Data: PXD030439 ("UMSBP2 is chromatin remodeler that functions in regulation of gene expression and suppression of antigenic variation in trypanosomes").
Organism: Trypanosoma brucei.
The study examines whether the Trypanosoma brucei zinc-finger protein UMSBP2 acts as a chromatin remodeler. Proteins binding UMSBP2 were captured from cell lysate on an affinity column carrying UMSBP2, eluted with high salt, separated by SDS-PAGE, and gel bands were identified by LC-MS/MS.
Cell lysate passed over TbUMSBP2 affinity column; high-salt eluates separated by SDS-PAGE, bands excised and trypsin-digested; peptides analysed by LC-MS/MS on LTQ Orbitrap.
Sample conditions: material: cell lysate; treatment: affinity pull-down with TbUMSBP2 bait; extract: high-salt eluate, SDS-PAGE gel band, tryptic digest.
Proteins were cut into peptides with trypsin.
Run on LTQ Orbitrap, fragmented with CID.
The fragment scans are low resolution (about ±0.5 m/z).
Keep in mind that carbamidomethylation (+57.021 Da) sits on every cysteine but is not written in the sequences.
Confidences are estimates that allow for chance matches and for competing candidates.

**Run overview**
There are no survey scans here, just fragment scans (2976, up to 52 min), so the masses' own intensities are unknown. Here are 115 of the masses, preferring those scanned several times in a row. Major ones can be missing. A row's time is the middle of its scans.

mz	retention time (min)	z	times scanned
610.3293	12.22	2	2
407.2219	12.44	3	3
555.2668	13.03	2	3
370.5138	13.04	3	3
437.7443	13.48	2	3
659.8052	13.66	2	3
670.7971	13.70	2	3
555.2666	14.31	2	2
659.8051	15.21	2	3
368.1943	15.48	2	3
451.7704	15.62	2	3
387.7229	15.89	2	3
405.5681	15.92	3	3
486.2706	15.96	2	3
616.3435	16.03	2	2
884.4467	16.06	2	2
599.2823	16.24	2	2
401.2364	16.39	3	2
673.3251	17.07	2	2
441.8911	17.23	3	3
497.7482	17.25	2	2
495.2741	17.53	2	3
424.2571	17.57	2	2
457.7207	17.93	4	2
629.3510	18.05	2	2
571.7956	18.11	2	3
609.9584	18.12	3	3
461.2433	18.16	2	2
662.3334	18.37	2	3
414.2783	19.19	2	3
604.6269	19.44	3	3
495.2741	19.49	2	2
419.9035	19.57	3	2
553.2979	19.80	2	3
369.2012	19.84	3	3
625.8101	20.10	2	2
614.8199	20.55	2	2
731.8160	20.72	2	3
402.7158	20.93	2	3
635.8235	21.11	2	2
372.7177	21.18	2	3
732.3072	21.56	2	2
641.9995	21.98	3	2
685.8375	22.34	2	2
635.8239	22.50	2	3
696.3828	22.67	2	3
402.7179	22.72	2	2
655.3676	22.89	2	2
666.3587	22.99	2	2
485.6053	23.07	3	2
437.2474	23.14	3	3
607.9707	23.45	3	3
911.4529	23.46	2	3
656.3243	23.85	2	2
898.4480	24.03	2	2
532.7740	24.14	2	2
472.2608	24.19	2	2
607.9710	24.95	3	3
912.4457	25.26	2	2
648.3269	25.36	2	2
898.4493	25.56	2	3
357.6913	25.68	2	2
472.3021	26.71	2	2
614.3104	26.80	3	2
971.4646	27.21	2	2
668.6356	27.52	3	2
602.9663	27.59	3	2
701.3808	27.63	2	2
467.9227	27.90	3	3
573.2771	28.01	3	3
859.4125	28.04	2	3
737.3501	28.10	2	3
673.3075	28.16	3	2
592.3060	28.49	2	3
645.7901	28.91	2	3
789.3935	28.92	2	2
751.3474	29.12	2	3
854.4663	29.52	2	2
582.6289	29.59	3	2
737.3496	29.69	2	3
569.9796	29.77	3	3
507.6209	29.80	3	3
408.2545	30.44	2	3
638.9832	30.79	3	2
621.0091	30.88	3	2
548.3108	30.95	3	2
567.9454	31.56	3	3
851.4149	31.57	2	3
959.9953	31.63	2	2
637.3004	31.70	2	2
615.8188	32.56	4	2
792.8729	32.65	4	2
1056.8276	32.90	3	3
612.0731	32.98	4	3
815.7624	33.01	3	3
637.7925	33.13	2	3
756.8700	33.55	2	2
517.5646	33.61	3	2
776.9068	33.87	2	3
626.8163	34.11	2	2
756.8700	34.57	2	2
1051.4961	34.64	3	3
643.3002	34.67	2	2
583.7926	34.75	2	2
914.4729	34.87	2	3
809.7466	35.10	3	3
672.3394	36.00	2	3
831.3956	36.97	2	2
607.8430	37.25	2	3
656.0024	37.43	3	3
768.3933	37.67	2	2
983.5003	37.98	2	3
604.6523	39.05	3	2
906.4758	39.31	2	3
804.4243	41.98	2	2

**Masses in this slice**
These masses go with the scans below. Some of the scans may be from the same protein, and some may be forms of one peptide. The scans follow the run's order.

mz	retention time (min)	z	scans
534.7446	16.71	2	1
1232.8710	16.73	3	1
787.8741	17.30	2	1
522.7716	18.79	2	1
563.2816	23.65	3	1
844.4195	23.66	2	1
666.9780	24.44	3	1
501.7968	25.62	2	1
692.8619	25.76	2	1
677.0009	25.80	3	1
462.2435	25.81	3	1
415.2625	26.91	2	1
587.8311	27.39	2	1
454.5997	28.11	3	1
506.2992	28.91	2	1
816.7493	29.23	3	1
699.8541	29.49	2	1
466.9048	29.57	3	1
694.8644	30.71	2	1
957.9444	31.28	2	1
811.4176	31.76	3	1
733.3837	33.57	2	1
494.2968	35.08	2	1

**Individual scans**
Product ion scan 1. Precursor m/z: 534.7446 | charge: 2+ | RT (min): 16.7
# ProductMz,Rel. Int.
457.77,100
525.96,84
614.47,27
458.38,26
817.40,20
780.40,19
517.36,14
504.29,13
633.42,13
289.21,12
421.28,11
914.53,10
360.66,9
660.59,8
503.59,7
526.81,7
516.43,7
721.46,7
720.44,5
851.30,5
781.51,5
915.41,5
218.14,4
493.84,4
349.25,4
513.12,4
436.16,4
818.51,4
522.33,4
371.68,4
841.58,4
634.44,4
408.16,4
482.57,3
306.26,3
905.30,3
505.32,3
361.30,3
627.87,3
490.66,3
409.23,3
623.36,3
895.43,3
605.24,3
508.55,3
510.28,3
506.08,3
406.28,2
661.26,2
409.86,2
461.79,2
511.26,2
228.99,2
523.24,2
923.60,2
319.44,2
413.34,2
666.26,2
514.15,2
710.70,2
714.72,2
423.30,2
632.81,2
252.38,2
Match: CGAFEGQTAK
Posterior probability: 99%
Source protein: C2 domain-containing protein (Tb07.28B13.500, Q57WH0)
Identified fragments: b3 = 289.21; a4 = 408.16; b4 = 436.16; y5 = 504.29; y5 isotope = 505.32; precursor-H2O++ = 525.96; y6 = 633.42; y6 isotope = 634.44; y7 = 780.40; y7 isotope = 781.51; b9-NH3 = 905.30

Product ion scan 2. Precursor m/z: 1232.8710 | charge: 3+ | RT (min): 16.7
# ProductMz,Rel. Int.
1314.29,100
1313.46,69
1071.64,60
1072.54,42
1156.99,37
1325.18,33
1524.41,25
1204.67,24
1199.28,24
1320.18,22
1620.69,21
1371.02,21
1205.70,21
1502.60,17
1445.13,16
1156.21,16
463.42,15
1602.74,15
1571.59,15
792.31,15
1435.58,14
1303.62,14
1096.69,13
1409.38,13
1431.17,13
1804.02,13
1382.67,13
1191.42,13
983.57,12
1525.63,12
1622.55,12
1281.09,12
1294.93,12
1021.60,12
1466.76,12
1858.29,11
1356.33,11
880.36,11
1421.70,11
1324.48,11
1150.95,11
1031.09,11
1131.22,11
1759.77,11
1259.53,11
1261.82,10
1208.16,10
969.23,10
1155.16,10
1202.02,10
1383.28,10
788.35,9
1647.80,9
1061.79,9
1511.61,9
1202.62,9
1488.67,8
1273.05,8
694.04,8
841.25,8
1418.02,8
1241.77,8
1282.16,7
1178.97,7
Match: no confident match

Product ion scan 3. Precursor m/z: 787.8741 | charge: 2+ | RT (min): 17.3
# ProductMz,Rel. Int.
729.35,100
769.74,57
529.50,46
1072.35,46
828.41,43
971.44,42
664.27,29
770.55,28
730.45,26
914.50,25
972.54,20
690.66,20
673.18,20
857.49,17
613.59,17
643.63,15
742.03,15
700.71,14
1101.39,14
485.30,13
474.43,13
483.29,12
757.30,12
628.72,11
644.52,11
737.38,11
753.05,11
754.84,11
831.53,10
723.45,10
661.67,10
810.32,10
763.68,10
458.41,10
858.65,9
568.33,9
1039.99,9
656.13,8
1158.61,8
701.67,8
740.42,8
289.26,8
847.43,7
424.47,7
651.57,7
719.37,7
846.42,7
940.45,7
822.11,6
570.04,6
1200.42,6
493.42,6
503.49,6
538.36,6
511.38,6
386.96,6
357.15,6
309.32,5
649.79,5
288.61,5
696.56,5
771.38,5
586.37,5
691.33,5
Match: MVGSGATGGGAPSAGGANR
Posterior probability: 99%
Source protein: Kinesin-like protein (Tb11.02.2970, Q385N8)
Identified fragments: y2 = 289.26; b4-H2O = 357.15; y5 = 474.43; b6-H2O = 485.30; b7-H2O = 586.37; y8 = 729.35; y8 isotope = 730.45; b10-H2O = 757.30; b11-H2O = 828.41; b11 = 846.42; y10 = 857.49; y10 isotope = 858.65; y11 = 914.50; y12 = 971.44; y12 isotope = 972.54; y13 = 1072.35; b14 = 1101.39; b15 = 1158.61; y15 = 1200.42

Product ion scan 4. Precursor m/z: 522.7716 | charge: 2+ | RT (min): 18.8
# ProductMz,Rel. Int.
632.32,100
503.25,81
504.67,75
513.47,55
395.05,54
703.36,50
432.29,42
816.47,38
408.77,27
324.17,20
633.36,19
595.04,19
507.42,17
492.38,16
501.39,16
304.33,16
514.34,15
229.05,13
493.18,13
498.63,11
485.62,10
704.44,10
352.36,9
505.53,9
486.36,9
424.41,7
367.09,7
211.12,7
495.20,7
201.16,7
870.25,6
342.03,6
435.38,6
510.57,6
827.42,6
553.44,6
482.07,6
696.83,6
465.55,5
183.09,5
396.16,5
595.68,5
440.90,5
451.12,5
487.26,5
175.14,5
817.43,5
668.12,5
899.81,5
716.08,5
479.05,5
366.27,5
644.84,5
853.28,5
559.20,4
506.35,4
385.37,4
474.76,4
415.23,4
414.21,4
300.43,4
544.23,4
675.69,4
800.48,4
Match: EVLAEAQER
Posterior probability: 99%
Source protein: Histone chaperone RTT106/FACT complex subunit SPT16-like middle domain-containing protein (Tb10.61.2370, Q388G3)
Identified fragments: y1 = 175.14; a2 = 201.16; b2-H2O = 211.12; b2 = 229.05; y2 = 304.33; b3-H2O = 324.17; y6++ = 352.36; y7++ = 408.77; y3-H2O = 414.21; y3-NH3 = 415.23; y3 = 432.29; y4 = 503.25; precursor-H2O++ = 513.47; y5 = 632.32; y5 isotope = 633.36; y6 = 703.36; y6 isotope = 704.44; y7 = 816.47; y7 isotope = 817.43

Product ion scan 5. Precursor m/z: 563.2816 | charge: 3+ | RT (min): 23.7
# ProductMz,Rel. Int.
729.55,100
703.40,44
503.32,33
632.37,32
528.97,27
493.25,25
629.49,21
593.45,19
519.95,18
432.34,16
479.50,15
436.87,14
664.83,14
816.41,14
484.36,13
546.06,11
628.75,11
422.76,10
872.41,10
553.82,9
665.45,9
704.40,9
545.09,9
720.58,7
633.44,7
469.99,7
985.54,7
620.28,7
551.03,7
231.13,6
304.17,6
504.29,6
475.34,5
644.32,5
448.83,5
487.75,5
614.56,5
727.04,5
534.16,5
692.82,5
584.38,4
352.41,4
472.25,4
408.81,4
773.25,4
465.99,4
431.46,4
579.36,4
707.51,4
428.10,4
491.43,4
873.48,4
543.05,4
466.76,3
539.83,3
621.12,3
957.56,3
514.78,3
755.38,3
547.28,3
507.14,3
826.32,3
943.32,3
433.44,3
Against scan 4, the neutral mass is about 643.29 Da heavier. Recurring here: scan 4's y2, y3, y4, y5, y6, y7 and y7++. Shifted by that mass: that scan's b2 to 872.41 (b8 here).
Match: TEEAGREVLAEAQER
Posterior probability: 99%
Source protein: Histone chaperone RTT106/FACT complex subunit SPT16-like middle domain-containing protein (Tb10.61.2370, Q388G3)
Identified fragments: b2 = 231.13; y2 = 304.17; y7++ = 408.81; y3 = 432.34; y3 isotope = 433.44; b8++ = 436.87; b9-H2O++ = 484.36; b9++ = 493.25; y4 = 503.32; y4 isotope = 504.29; b10-H2O++ = 519.95; b10++ = 528.97; b11++ = 593.45; b12++ = 628.75; y11++ = 629.49; y5 = 632.37; y5 isotope = 633.44; b6 = 644.32; y12++ = 664.83; y6 = 703.40; y6 isotope = 704.40; y13++ = 729.55; b7-H2O = 755.38; y7 = 816.41; b8 = 872.41; b8 isotope = 873.48; b9 = 985.54

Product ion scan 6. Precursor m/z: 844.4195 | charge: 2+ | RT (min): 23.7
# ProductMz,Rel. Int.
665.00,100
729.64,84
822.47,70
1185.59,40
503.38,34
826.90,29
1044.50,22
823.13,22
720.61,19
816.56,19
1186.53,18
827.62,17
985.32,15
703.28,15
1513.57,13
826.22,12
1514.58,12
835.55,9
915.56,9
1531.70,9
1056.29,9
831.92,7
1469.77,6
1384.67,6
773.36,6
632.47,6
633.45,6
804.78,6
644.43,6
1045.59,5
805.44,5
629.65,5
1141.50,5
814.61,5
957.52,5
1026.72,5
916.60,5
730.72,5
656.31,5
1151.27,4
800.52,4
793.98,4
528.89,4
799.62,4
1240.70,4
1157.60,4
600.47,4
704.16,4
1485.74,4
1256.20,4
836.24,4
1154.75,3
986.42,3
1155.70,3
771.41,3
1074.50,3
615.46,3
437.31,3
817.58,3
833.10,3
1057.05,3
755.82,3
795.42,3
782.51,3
The same neutral mass as scan 5, at another charge and at about the same time. The peaks in common include scan 5's b6, b9, y4, y5, y6, y7, y12++ and y13++.
Match: TEEAGREVLAEAQER
Posterior probability: 99%
Source protein: Histone chaperone RTT106/FACT complex subunit SPT16-like middle domain-containing protein (Tb10.61.2370, Q388G3)
Identified fragments: y4 = 503.38; y5 = 632.47; b6 = 644.43; y12++ = 665.00; y6 = 703.28; y6 isotope = 704.16; y13-H2O++ = 720.61; y13++ = 729.64; b7 = 773.36; y14++ = 793.98; y7 = 816.56; y7 isotope = 817.58; precursor-H2O++ = 835.55; y8 = 915.56; y8 isotope = 916.60; a9 = 957.52; b9 = 985.32; b9 isotope = 986.42; y9 = 1044.50; y9 isotope = 1045.59; b10 = 1056.29; a11 = 1157.60; b11 = 1185.59; b11 isotope = 1186.53; y11-NH3 = 1240.70; b13 = 1384.67; a14 = 1485.74; b14 = 1513.57; b14 isotope = 1514.58

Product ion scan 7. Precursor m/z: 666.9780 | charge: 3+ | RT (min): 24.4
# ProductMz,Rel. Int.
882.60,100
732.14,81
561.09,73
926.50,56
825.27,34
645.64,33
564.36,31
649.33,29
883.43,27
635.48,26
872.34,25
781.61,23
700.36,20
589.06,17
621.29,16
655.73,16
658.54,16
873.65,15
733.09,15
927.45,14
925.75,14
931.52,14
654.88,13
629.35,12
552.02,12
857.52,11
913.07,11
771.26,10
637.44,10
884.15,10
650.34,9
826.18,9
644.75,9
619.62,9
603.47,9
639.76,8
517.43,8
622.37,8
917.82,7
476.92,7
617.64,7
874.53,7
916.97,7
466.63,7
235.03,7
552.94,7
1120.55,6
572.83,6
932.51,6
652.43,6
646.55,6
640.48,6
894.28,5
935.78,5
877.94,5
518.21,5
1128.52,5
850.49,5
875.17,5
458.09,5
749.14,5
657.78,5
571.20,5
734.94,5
Match: ARGDEETLPVCAAGEMHR
Posterior probability: 99%
Source protein: C2 domain-containing protein (Tb07.28B13.500, Q57WH0)
Identified fragments: y10++ = 564.36; y11++ = 621.29; y5 = 629.35; b6 = 658.54; y6 = 700.36; y7 = 771.26; b8 = 872.34; b17++ = 913.07; y8 = 931.52; y8 isotope = 932.51

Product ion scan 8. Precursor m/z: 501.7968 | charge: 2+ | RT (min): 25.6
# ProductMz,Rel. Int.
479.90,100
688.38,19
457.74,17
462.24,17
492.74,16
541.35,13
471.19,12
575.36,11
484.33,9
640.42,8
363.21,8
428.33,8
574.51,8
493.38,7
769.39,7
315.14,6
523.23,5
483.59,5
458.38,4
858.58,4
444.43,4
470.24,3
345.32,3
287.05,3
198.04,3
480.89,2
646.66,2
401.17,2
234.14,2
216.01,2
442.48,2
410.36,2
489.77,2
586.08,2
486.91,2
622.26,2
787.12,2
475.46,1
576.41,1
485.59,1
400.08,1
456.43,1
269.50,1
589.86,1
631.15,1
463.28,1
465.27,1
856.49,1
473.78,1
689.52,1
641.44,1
Match: GSAVLLVESK
Posterior probability: 99%
Source protein: C2 domain-containing protein (Tb07.28B13.500, Q57WH0)
Identified fragments: b3-H2O = 198.04; b4 = 315.14; y3 = 363.21; b5 = 428.33; y4 = 462.24; y4 isotope = 463.28; precursor-H2O++ = 492.74; b6-H2O = 523.23; b6 = 541.35; y5 = 575.36; y5 isotope = 576.41; b7 = 640.42; b7 isotope = 641.44; y6 = 688.38; y6 isotope = 689.52; b8 = 769.39; y8 = 858.58

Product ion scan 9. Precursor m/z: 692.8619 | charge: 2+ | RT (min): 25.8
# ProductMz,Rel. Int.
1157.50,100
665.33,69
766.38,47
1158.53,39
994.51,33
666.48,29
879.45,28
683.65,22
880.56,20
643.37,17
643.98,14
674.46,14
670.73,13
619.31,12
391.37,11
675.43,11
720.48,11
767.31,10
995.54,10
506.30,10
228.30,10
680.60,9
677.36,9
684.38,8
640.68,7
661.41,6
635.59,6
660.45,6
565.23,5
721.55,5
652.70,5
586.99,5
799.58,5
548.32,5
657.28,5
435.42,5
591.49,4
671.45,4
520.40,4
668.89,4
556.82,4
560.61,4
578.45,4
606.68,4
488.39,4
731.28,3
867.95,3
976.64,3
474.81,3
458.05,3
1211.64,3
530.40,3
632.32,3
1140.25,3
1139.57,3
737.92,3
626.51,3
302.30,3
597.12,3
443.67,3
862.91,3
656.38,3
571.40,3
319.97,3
Match: VKYDLTPYTER
Posterior probability: 99%
Source protein: Kinesin-like protein (Tb11.02.2970, Q385N8)
Identified fragments: b2 = 228.30; b3 = 391.37; b4-H2O = 488.39; b4 = 506.30; b5 = 619.31; y10++ = 643.37; y5 = 665.33; y5 isotope = 666.48; precursor-H2O++ = 683.65; b6 = 720.48; b6 isotope = 721.55; y6 = 766.38; y6 isotope = 767.31; b7-H2O = 799.58; y7 = 879.45; y7 isotope = 880.56; y8 = 994.51; y8 isotope = 995.54; y9-H2O = 1139.57; y9 = 1157.50; y9 isotope = 1158.53

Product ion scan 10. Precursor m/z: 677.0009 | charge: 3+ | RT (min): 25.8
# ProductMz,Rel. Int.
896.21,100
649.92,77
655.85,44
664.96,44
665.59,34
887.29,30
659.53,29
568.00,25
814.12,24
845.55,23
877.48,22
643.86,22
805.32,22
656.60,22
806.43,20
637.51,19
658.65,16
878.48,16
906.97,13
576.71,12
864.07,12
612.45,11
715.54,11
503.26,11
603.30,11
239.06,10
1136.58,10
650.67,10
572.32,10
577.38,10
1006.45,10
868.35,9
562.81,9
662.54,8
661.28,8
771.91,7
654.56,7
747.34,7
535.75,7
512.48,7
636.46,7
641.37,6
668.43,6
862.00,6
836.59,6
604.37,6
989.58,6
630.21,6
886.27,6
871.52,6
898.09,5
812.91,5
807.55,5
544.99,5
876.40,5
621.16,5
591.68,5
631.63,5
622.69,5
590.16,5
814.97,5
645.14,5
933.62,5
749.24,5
Match: THTM[Oxidation]LGNDHEAGLYAIAAK
Posterior probability: 99%
Source protein: Kinesin-like protein (Tb11.02.2970, Q385N8)
Identified fragments: b2 = 239.06; b9-H2O++ = 503.26; b9++ = 512.48; b10-H2O++ = 568.00; y11++ or a5 = 572.32; b10++ = 576.71; b11-H2O++ = 603.30; b11++ = 612.45; y6 = 636.46; y14++ = 715.54; y15++ = 771.91; b15-H2O++ = 805.32; y16++ = 845.55; b8-H2O = 868.35; y9 = 877.48; y9 isotope = 878.48; b8 = 886.27; y17++ = 896.21; y10-NH3 = 989.58; y10 = 1006.45

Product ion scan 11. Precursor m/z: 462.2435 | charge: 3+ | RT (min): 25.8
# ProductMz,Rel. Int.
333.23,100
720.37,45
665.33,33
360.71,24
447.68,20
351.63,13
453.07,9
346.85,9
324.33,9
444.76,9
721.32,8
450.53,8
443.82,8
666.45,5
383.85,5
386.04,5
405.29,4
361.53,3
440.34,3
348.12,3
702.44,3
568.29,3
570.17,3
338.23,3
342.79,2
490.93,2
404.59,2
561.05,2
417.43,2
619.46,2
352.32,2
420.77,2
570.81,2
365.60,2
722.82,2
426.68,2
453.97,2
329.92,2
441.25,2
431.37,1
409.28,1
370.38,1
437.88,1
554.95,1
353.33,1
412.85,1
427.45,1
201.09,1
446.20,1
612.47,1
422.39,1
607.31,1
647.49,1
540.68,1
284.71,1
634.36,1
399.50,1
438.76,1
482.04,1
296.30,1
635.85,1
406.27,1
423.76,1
The same neutral mass as scan 9, at another charge and at about the same time. The peaks in common include that scan's b5, b6 and y5.
Match: VKYDLTPYTER
Posterior probability: 99%
Source protein: Kinesin-like protein (Tb11.02.2970, Q385N8)
Identified fragments: y5-H2O++ = 324.33; y5++ = 333.23; b6-H2O++ = 351.63; b6++ = 360.71; y6++ = 383.85; y3 = 405.29; y3 isotope = 406.27; y7++ = 440.34; b8++ = 490.93; y4 = 568.29; b5 = 619.46; y5 = 665.33; y5 isotope = 666.45; b6 = 720.37; b6 isotope = 721.32

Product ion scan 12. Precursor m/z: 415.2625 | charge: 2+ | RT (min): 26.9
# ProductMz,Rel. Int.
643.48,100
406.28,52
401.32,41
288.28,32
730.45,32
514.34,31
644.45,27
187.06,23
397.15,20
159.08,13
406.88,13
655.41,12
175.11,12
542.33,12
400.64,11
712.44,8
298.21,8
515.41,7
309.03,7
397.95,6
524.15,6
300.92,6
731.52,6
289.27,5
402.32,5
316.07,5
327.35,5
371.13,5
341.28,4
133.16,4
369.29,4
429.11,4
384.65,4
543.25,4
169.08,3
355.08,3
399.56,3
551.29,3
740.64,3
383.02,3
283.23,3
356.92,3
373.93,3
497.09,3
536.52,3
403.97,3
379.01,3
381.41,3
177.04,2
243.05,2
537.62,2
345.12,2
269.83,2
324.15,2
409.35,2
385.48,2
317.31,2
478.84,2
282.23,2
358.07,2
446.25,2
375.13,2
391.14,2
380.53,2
Match: VSELLIR
Posterior probability: 98%
Source protein: Histone chaperone RTT106/FACT complex subunit SPT16-like middle domain-containing protein (Tb10.61.2370, Q388G3)
Identified fragments: a2 = 159.08; b2-H2O = 169.08; y1 = 175.11; b2 = 187.06; y2 = 288.28; b3-H2O = 298.21; b3 = 316.07; y3 = 401.32; y3 isotope = 402.32; precursor-H2O++ = 406.28; y4 = 514.34; y4 isotope = 515.41; b5 = 542.33; b5 isotope = 543.25; y5 = 643.48; y5 isotope = 644.45; b6 = 655.41; y6-H2O = 712.44; y6 = 730.45; y6 isotope = 731.52

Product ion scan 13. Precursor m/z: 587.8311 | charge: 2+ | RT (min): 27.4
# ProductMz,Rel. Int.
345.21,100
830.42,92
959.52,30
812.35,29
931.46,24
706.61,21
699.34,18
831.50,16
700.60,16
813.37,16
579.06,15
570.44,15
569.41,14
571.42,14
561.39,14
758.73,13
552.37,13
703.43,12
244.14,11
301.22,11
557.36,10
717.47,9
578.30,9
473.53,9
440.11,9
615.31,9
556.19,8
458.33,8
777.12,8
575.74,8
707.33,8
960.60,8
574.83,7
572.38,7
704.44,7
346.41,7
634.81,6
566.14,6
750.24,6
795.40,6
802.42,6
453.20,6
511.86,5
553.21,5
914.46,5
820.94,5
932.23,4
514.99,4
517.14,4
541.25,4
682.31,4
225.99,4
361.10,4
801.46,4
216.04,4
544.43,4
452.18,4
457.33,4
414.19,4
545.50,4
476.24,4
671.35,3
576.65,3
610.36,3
Match: SQM[Oxidation]LQLITPK
Posterior probability: 99%
Source protein: C2 domain-containing protein (Tb07.28B13.500, Q57WH0)
Identified fragments: b2 = 216.04; y2 = 244.14; y3 = 345.21; y4 = 458.33; b4 = 476.24; y9++ = 544.43; precursor-H2O++ = 579.06; y6-NH3 = 682.31; y6 or b6-H2O = 699.34; b6 = 717.47; y7-NH3 = 795.40; a7 = 802.42; y7 or b7-H2O = 812.35; b7 = 830.42; b7 isotope = 831.50; b8-NH3 = 914.46; b8 = 931.46; y8 = 959.52; y8 isotope = 960.60

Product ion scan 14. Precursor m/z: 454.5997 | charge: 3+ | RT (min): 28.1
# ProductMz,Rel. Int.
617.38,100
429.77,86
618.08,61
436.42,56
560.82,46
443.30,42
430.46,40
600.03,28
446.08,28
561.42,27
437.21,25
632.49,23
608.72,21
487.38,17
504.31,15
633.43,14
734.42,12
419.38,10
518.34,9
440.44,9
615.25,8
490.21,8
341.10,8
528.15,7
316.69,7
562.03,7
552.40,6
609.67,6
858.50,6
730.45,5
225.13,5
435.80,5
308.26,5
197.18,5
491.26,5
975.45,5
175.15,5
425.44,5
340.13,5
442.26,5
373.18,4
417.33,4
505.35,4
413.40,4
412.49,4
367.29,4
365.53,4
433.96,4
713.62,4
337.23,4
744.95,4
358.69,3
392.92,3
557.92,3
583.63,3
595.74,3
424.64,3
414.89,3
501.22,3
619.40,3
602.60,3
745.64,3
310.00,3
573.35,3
Match: KIFDLLNNKEK
Posterior probability: 99%
Source protein: Kinesin-like protein (Tb11.02.2970, Q385N8)
Identified fragments: y5++ = 316.69; y7++ = 429.77; y8++ or b4-NH3 = 487.38; b4 = 504.31; b4 isotope = 505.35; y4 = 518.34; y9++ = 560.82; b10++ or y10-H2O++ = 608.72; y5-NH3 = 615.25; b5 or y10++ = 617.38; y5 = 632.49; b6 = 730.45; y7 = 858.50

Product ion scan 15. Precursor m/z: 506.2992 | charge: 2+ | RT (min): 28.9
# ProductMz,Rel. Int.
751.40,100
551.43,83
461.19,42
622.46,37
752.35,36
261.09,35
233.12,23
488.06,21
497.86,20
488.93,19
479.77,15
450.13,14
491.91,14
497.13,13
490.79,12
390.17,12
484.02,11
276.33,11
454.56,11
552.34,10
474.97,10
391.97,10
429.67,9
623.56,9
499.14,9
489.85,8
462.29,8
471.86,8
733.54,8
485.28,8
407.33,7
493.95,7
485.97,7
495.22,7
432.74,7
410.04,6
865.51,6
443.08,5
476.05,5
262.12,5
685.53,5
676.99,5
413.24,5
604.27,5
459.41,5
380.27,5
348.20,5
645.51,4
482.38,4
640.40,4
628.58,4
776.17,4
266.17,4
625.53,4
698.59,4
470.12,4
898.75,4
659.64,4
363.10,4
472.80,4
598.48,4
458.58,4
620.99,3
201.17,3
Match: LFEAPPPLK
Posterior probability: 99%
Source protein: Kinesin-like protein (Tb11.02.2970, Q385N8)
Identified fragments: a2 = 233.12; b2 = 261.09; y5++ = 276.33; b3 = 390.17; b4 = 461.19; b4 isotope = 462.29; precursor-H2O++ = 497.13; y5 = 551.43; y5 isotope = 552.34; y6 = 622.46; y6 isotope = 623.56; y7 = 751.40; b8 = 865.51

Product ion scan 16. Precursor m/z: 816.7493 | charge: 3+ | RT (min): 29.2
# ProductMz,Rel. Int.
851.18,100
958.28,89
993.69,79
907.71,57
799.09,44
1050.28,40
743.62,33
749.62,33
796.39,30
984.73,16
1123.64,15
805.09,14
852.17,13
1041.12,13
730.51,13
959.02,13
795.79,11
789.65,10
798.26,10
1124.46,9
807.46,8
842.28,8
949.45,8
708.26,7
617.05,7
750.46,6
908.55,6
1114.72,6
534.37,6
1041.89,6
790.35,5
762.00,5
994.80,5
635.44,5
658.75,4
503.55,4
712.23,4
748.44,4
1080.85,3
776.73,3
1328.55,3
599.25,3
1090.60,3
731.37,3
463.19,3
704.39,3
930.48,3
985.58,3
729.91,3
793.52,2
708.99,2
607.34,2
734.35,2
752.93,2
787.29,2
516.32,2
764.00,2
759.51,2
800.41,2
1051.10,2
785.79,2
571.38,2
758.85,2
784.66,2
Match: TTM[Oxidation]IATISPTSTHCVNTLNTLR
Posterior probability: 99%
Source protein: Kinesin-like protein (Tb11.02.2970, Q385N8)
Identified fragments: b4 = 463.19; b5-H2O = 516.32; b5 = 534.37; b6 = 635.44; b7-H2O = 730.51; b7-H2O isotope = 731.37; b7 = 748.44; y20+++ = 749.62; y13++ = 758.85; y14-H2O++ = 798.26; y14++ or a8 = 807.46; y15++ = 851.18; y16++ = 907.71; y8 = 930.48; y17++ = 958.28; y18-H2O++ = 984.73; y18++ = 993.69; y19-H2O++ = 1041.12; y19++ = 1050.28; y9 = 1090.60; y20++ = 1123.64; y11 = 1328.55

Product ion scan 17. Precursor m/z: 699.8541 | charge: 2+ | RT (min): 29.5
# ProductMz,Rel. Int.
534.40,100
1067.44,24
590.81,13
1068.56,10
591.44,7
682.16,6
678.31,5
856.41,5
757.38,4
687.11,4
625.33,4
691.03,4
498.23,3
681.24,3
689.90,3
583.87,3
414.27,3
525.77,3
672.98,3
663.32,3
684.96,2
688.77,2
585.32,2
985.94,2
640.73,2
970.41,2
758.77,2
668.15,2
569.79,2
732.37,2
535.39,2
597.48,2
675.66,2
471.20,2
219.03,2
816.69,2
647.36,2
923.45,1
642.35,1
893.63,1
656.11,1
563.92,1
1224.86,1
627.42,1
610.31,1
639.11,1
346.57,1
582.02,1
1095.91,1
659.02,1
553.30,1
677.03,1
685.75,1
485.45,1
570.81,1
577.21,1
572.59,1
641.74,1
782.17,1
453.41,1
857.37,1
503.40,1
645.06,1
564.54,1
Match: FAIPNVCVGHER
Posterior probability: 99%
Source protein: Histone chaperone RTT106/FACT complex subunit SPT16-like middle domain-containing protein (Tb10.61.2370, Q388G3)
Identified fragments: y4 = 498.23; y9++ = 534.40; y10++ = 590.81; b6-NH3 = 625.33; precursor-H2O++ = 691.03; y6 = 757.38; y7 = 856.41; y7 isotope = 857.37; y9 = 1067.44; y9 isotope = 1068.56

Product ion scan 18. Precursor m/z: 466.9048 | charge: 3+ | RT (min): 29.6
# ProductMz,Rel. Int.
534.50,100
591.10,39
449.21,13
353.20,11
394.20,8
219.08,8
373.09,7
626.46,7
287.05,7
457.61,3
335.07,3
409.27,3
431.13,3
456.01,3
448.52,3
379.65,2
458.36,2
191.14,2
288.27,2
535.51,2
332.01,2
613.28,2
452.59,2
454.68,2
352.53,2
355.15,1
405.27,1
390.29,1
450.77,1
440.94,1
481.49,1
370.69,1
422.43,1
Match: FAIPNVCVGHER
Posterior probability: 98%
Source protein: Histone chaperone RTT106/FACT complex subunit SPT16-like middle domain-containing protein (Tb10.61.2370, Q388G3)
Identified fragments: a2 = 191.14; b2 = 219.08; y2-NH3 = 287.05; y10+++ = 394.20; y9++ = 534.50; y10++ = 591.10; y11++ = 626.46

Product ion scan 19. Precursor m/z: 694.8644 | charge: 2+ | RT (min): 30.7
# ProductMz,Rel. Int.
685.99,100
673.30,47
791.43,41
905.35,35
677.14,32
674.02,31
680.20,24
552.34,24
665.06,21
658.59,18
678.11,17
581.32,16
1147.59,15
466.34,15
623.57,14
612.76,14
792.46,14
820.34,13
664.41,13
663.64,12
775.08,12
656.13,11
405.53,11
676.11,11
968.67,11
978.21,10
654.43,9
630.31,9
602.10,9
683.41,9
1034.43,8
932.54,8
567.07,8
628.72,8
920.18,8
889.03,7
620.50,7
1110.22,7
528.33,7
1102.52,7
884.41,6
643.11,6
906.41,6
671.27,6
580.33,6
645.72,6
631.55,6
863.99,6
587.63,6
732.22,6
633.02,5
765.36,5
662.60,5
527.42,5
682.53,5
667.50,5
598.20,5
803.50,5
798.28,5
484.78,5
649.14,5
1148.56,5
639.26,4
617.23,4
Match: QLLENPAAFTER
Posterior probability: 99%
Source protein: Ubiquitin-like 1-activating enzyme E1A (Tb09.211.3610, Q38DE8)
Identified fragments: b4-H2O = 466.34; y4 = 552.34; b5-H2O = 580.33; b5-NH3 = 581.32; b5 = 598.20; y5 = 623.57; a6 = 667.50; precursor-H2O++ = 685.99; y7 = 791.43; y7 isotope = 792.46; b8-NH3 = 820.34; y8 = 905.35; y8 isotope = 906.41; y9 = 1034.43; y10 = 1147.59; y10 isotope = 1148.56

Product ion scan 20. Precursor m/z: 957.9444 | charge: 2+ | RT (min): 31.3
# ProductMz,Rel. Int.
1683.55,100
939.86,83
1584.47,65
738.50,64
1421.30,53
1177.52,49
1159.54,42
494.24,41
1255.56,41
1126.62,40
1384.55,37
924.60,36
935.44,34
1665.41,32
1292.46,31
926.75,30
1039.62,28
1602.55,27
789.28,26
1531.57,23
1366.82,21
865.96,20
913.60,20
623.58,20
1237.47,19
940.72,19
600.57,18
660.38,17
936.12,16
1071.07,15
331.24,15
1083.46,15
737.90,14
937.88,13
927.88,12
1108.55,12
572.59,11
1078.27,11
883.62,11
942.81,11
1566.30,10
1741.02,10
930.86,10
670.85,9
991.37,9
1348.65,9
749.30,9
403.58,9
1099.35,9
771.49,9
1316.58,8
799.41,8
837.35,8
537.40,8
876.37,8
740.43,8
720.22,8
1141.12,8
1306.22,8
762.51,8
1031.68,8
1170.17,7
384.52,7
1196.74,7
Match: AIQAFEESDSVDEYVGR
Posterior probability: 99%
Source protein: Kinesin-like protein (Tb11.02.2970, Q385N8)
Identified fragments: y3 = 331.24; y4 = 494.24; b6 = 660.38; y6-H2O = 720.22; y6 = 738.50; b7-H2O = 771.49; b7 = 789.28; y7 = 837.35; y15++ = 865.96; b8 = 876.37; y16-H2O++ = 913.60; y8 = 924.60; b9 = 991.37; y9 = 1039.62; b10 = 1078.27; y10-H2O = 1108.55; y10 = 1126.62; b11-H2O = 1159.54; b11 = 1177.52; y11-H2O = 1237.47; y11 = 1255.56; b12 = 1292.46; y12 = 1384.55; y13 = 1531.57; b14 = 1584.47; y14 = 1602.55; b15 = 1683.55

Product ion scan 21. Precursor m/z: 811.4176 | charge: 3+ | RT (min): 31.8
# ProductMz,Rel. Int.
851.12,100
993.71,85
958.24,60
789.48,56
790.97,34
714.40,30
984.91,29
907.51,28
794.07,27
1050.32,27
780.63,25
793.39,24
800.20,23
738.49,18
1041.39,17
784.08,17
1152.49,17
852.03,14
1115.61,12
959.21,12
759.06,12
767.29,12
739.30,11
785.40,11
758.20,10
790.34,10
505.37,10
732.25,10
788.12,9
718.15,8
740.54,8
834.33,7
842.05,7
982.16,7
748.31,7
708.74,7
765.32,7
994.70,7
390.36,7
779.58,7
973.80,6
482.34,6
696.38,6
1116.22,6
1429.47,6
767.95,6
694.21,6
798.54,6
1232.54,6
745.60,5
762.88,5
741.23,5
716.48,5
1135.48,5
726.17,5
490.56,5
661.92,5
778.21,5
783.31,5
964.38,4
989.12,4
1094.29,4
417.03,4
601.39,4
Compared with scan 16, the neutral mass is about 16.00 Da lighter. Shared peaks include that scan's y13++, y15++, y16++, y17++, y18++ and y19++. Shifted by that mass, divided by the ion's charge: scan 16's b7 to 732.25, y20++ to 1115.61.
Match: TTMIATISPTSTHCVNTLNTLR
Posterior probability: 90%
Source protein: Kinesin-like protein (Tb11.02.2970, Q385N8)
Identified fragments: b6-H2O = 601.39; b7-H2O = 714.40; b7 = 732.25; y13++ = 759.06; y14-H2O++ = 798.54; y15-H2O++ = 842.05; y15++ = 851.12; y16++ = 907.51; y17++ = 958.24; y18++ = 993.71; y19++ = 1050.32; y20++ = 1115.61

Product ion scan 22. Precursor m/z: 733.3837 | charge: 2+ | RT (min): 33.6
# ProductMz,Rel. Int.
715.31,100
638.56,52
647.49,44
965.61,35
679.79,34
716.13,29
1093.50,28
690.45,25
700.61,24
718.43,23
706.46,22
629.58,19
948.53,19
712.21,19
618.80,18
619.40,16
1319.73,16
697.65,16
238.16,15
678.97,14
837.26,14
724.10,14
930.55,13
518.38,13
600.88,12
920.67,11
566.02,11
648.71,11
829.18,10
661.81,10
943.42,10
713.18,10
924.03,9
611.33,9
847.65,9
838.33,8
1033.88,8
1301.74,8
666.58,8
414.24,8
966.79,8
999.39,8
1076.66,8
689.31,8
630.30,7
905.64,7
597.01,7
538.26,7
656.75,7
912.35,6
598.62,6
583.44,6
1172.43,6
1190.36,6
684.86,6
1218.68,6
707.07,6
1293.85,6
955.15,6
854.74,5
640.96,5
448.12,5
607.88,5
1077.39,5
Match: ATTVQQFATELEK
Posterior probability: 99%
Source protein: Ubiquitin-like 1-activating enzyme E1A (Tb09.211.3610, Q38DE8)
Identified fragments: y4 = 518.38; y10++ = 597.01; b6-H2O = 611.33; y5 = 619.40; y11-H2O++ = 638.56; y11++ = 647.49; y6 = 690.45; b8 = 847.65; b9-H2O = 930.55; b9 = 948.53; y8 = 965.61; y8 isotope = 966.79; y9-NH3 = 1076.66; y9 = 1093.50; y11 = 1293.85; b12-H2O = 1301.74; b12 = 1319.73

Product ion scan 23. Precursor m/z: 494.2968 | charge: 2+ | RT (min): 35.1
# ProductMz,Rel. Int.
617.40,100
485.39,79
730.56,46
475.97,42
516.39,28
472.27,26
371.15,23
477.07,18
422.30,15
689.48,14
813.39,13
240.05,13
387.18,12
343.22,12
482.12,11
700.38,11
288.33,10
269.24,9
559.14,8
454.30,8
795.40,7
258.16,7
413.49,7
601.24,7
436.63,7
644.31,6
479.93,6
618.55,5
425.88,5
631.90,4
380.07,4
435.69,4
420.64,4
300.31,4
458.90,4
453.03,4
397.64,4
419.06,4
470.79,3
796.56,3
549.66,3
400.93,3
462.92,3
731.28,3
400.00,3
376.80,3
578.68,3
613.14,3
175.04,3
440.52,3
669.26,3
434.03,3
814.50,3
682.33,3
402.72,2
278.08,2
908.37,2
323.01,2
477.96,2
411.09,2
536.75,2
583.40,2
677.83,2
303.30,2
Match: GSILTEVLR
Posterior probability: 99%
Source protein: Kinesin-like protein (Tb11.02.2970, Q385N8)
Identified fragments: y1 = 175.04; b3-H2O = 240.05; b3 = 258.16; y2 = 288.33; a4 = 343.22; b4 = 371.15; y3 = 387.18; y7++ = 422.30; b5-H2O = 454.30; b5 = 472.27; precursor-H2O++ = 485.39; y4 = 516.39; b6-H2O = 583.40; b6 = 601.24; y5 = 617.40; y5 isotope = 618.55; b7-H2O = 682.33; b7 = 700.38; y6 = 730.56; b8-H2O = 795.40; b8-H2O isotope = 796.56; b8 = 813.39; b8 isotope = 814.50

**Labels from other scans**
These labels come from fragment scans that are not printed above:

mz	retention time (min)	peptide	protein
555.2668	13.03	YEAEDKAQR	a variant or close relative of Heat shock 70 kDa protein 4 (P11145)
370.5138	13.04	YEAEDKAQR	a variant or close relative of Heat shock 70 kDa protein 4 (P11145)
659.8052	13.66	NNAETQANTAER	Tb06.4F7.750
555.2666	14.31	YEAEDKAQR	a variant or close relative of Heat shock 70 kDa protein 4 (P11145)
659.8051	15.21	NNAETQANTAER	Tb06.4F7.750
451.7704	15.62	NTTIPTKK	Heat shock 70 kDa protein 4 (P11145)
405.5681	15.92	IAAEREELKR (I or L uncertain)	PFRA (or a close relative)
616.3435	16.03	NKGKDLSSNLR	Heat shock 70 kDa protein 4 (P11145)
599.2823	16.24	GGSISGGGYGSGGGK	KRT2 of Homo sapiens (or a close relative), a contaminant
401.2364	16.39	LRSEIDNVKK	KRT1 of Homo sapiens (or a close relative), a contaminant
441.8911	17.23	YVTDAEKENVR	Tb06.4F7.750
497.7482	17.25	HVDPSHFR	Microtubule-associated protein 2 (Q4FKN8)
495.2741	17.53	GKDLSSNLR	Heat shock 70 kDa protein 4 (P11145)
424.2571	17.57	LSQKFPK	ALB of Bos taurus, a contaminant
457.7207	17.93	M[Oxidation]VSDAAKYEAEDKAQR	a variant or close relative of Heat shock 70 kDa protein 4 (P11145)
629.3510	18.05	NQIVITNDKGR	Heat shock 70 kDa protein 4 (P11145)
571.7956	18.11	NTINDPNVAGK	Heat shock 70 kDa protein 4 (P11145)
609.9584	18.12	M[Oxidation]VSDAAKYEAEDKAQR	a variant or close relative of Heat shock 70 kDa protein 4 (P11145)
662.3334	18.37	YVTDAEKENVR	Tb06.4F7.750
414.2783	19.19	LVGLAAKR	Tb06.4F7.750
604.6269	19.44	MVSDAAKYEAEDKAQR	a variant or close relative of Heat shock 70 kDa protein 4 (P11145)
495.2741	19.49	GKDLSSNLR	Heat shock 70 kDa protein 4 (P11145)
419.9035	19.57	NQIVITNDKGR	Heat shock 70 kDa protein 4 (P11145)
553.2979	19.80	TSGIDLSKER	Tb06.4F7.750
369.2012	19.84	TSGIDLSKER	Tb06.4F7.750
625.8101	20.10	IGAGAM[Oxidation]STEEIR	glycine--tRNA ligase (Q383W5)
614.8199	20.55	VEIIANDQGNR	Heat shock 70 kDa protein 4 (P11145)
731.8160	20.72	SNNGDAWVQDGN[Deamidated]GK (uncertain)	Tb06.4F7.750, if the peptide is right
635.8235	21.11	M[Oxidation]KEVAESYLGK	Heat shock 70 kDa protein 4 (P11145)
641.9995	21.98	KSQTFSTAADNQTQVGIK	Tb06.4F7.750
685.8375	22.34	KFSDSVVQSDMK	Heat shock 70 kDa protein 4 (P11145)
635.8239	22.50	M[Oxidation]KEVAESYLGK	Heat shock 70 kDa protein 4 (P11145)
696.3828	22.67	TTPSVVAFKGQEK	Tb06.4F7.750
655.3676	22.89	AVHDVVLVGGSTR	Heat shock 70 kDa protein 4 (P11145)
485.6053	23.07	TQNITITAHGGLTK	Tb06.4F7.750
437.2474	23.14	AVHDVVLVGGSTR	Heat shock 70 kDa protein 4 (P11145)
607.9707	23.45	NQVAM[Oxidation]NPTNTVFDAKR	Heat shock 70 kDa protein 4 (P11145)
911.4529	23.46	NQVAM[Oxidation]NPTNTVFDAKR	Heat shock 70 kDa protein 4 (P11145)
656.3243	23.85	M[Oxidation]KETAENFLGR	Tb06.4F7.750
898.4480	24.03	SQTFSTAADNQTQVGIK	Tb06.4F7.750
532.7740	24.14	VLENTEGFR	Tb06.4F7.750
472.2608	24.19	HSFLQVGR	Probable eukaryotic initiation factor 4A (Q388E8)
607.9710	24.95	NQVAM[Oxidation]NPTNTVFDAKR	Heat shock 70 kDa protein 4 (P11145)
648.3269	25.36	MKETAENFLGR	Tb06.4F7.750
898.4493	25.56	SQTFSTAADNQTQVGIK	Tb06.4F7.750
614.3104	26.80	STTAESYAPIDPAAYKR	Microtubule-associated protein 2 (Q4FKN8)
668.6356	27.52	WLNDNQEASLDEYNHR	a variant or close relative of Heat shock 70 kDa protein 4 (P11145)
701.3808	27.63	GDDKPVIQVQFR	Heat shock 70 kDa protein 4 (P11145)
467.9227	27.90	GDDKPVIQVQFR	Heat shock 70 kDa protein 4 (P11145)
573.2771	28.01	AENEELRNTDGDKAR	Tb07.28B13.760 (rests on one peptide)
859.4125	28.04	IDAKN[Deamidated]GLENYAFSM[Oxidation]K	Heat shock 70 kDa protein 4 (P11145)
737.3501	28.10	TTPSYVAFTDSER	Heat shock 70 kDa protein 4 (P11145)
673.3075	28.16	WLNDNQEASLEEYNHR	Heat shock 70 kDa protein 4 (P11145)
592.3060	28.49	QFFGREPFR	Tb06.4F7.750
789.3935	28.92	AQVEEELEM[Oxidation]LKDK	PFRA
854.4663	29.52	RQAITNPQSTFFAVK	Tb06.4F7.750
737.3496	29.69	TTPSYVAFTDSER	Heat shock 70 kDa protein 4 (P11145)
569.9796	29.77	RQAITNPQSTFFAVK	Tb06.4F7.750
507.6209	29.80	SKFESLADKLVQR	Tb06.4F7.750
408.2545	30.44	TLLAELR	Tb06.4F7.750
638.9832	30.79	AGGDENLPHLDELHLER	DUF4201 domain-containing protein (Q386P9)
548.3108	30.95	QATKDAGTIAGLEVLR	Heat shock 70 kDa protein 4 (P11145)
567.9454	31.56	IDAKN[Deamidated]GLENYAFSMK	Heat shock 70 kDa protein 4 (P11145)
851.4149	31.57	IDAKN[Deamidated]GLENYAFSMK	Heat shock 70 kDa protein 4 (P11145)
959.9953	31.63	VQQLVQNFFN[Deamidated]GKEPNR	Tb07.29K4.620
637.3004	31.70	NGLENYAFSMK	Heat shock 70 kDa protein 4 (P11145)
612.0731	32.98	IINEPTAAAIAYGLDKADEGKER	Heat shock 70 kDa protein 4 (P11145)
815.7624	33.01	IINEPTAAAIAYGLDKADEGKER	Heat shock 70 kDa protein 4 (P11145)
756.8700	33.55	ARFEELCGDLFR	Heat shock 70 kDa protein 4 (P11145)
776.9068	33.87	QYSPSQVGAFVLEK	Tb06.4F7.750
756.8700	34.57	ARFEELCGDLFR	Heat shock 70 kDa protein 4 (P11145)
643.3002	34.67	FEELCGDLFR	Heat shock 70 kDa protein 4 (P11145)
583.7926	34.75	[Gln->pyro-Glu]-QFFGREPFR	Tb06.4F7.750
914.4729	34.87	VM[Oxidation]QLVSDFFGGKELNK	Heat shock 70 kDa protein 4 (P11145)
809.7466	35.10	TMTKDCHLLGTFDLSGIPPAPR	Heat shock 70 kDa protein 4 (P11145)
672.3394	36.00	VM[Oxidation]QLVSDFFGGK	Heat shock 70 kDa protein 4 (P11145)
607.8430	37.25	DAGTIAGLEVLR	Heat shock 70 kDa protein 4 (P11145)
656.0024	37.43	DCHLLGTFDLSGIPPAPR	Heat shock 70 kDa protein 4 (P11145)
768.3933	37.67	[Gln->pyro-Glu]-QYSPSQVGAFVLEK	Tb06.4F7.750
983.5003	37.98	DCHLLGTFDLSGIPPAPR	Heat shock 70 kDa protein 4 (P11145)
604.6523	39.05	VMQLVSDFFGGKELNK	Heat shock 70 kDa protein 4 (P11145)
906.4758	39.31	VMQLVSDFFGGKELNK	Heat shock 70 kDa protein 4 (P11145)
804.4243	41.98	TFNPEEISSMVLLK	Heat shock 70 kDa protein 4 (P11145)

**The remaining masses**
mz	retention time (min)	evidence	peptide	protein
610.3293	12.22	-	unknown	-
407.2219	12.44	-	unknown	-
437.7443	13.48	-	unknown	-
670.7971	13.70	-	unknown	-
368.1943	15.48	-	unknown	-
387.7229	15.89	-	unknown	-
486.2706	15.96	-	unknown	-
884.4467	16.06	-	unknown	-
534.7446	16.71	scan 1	CGAFEGQTAK	Tb07.28B13.500
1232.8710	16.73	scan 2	unknown	-
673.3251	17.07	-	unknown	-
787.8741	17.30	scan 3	MVGSGATGGGAPSAGGANR	Kinesin-like protein (Q385N8)
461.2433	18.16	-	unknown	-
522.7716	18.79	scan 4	EVLAEAQER	Histone chaperone RTT106/FACT complex subunit SPT16-like middle domain-containing protein (Q388G3)
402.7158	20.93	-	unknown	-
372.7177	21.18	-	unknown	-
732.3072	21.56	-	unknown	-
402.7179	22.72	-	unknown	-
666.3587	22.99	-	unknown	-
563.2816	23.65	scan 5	TEEAGREVLAEAQER	Histone chaperone RTT106/FACT complex subunit SPT16-like middle domain-containing protein (Q388G3)
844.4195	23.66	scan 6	TEEAGREVLAEAQER	Histone chaperone RTT106/FACT complex subunit SPT16-like middle domain-containing protein (Q388G3)
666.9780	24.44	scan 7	ARGDEETLPVCAAGEMHR	Tb07.28B13.500
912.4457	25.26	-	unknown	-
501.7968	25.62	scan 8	GSAVLLVESK	Tb07.28B13.500
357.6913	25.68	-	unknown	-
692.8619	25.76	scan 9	VKYDLTPYTER	Kinesin-like protein (Q385N8)
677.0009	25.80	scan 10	THTM[Oxidation]LGNDHEAGLYAIAAK	Kinesin-like protein (Q385N8)
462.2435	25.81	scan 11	VKYDLTPYTER	Kinesin-like protein (Q385N8)
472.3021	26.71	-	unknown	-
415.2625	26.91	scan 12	VSELLIR	Histone chaperone RTT106/FACT complex subunit SPT16-like middle domain-containing protein (Q388G3)
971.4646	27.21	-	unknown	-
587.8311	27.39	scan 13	SQM[Oxidation]LQLITPK	Tb07.28B13.500
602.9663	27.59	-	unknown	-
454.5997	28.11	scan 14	KIFDLLNNKEK	Kinesin-like protein (Q385N8)
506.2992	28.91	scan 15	LFEAPPPLK	Kinesin-like protein (Q385N8)
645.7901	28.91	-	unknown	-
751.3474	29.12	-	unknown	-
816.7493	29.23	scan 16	TTM[Oxidation]IATISPTSTHCVNTLNTLR	Kinesin-like protein (Q385N8)
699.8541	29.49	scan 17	FAIPNVCVGHER	Histone chaperone RTT106/FACT complex subunit SPT16-like middle domain-containing protein (Q388G3)
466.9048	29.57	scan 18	FAIPNVCVGHER	Histone chaperone RTT106/FACT complex subunit SPT16-like middle domain-containing protein (Q388G3)
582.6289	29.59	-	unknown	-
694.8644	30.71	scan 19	QLLENPAAFTER	Ubiquitin-like 1-activating enzyme E1A (Q38DE8)
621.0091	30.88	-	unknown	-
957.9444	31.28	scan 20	AIQAFEESDSVDEYVGR	Kinesin-like protein (Q385N8)
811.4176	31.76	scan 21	TTMIATISPTSTHCVNTLNTLR	Kinesin-like protein (Q385N8)
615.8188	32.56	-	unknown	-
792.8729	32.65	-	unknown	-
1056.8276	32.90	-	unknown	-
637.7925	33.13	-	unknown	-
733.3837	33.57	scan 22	ATTVQQFATELEK	Ubiquitin-like 1-activating enzyme E1A (Q38DE8)
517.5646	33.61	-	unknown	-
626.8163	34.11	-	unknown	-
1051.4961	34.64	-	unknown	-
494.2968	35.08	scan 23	GSILTEVLR	Kinesin-like protein (Q385N8)
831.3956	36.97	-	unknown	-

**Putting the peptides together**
- Scans 1, 7, 8 and 13: 4 peptides of C2 domain-containing protein (Tb07.28B13.500, Q57WH0). These scans cover residues 154-163, 220-237, 346-355 and 394-403 of its 1241 residues.
- Scans 3, 9, 10, 11, 14, 15, 16, 20, 21 and 23: 8 peptides of Kinesin-like protein (Tb11.02.2970, Q385N8). These scans cover residues 37-47, 96-114, 138-148, 275-283, 292-313, 343-351, 391-409 and 506-522 of its 566 residues.
- Scans 4, 5, 6, 12, 17 and 18: 4 peptides of Histone chaperone RTT106/FACT complex subunit SPT16-like middle domain-containing protein (Tb10.61.2370, Q388G3). These scans cover residues 124-150 and 346-352 of its 555 residues.
- Scans 19 and 22: 2 peptides of Ubiquitin-like 1-activating enzyme E1A (Tb09.211.3610, Q38DE8). These scans cover residues 743-754 and 1103-1115 of its 1214 residues.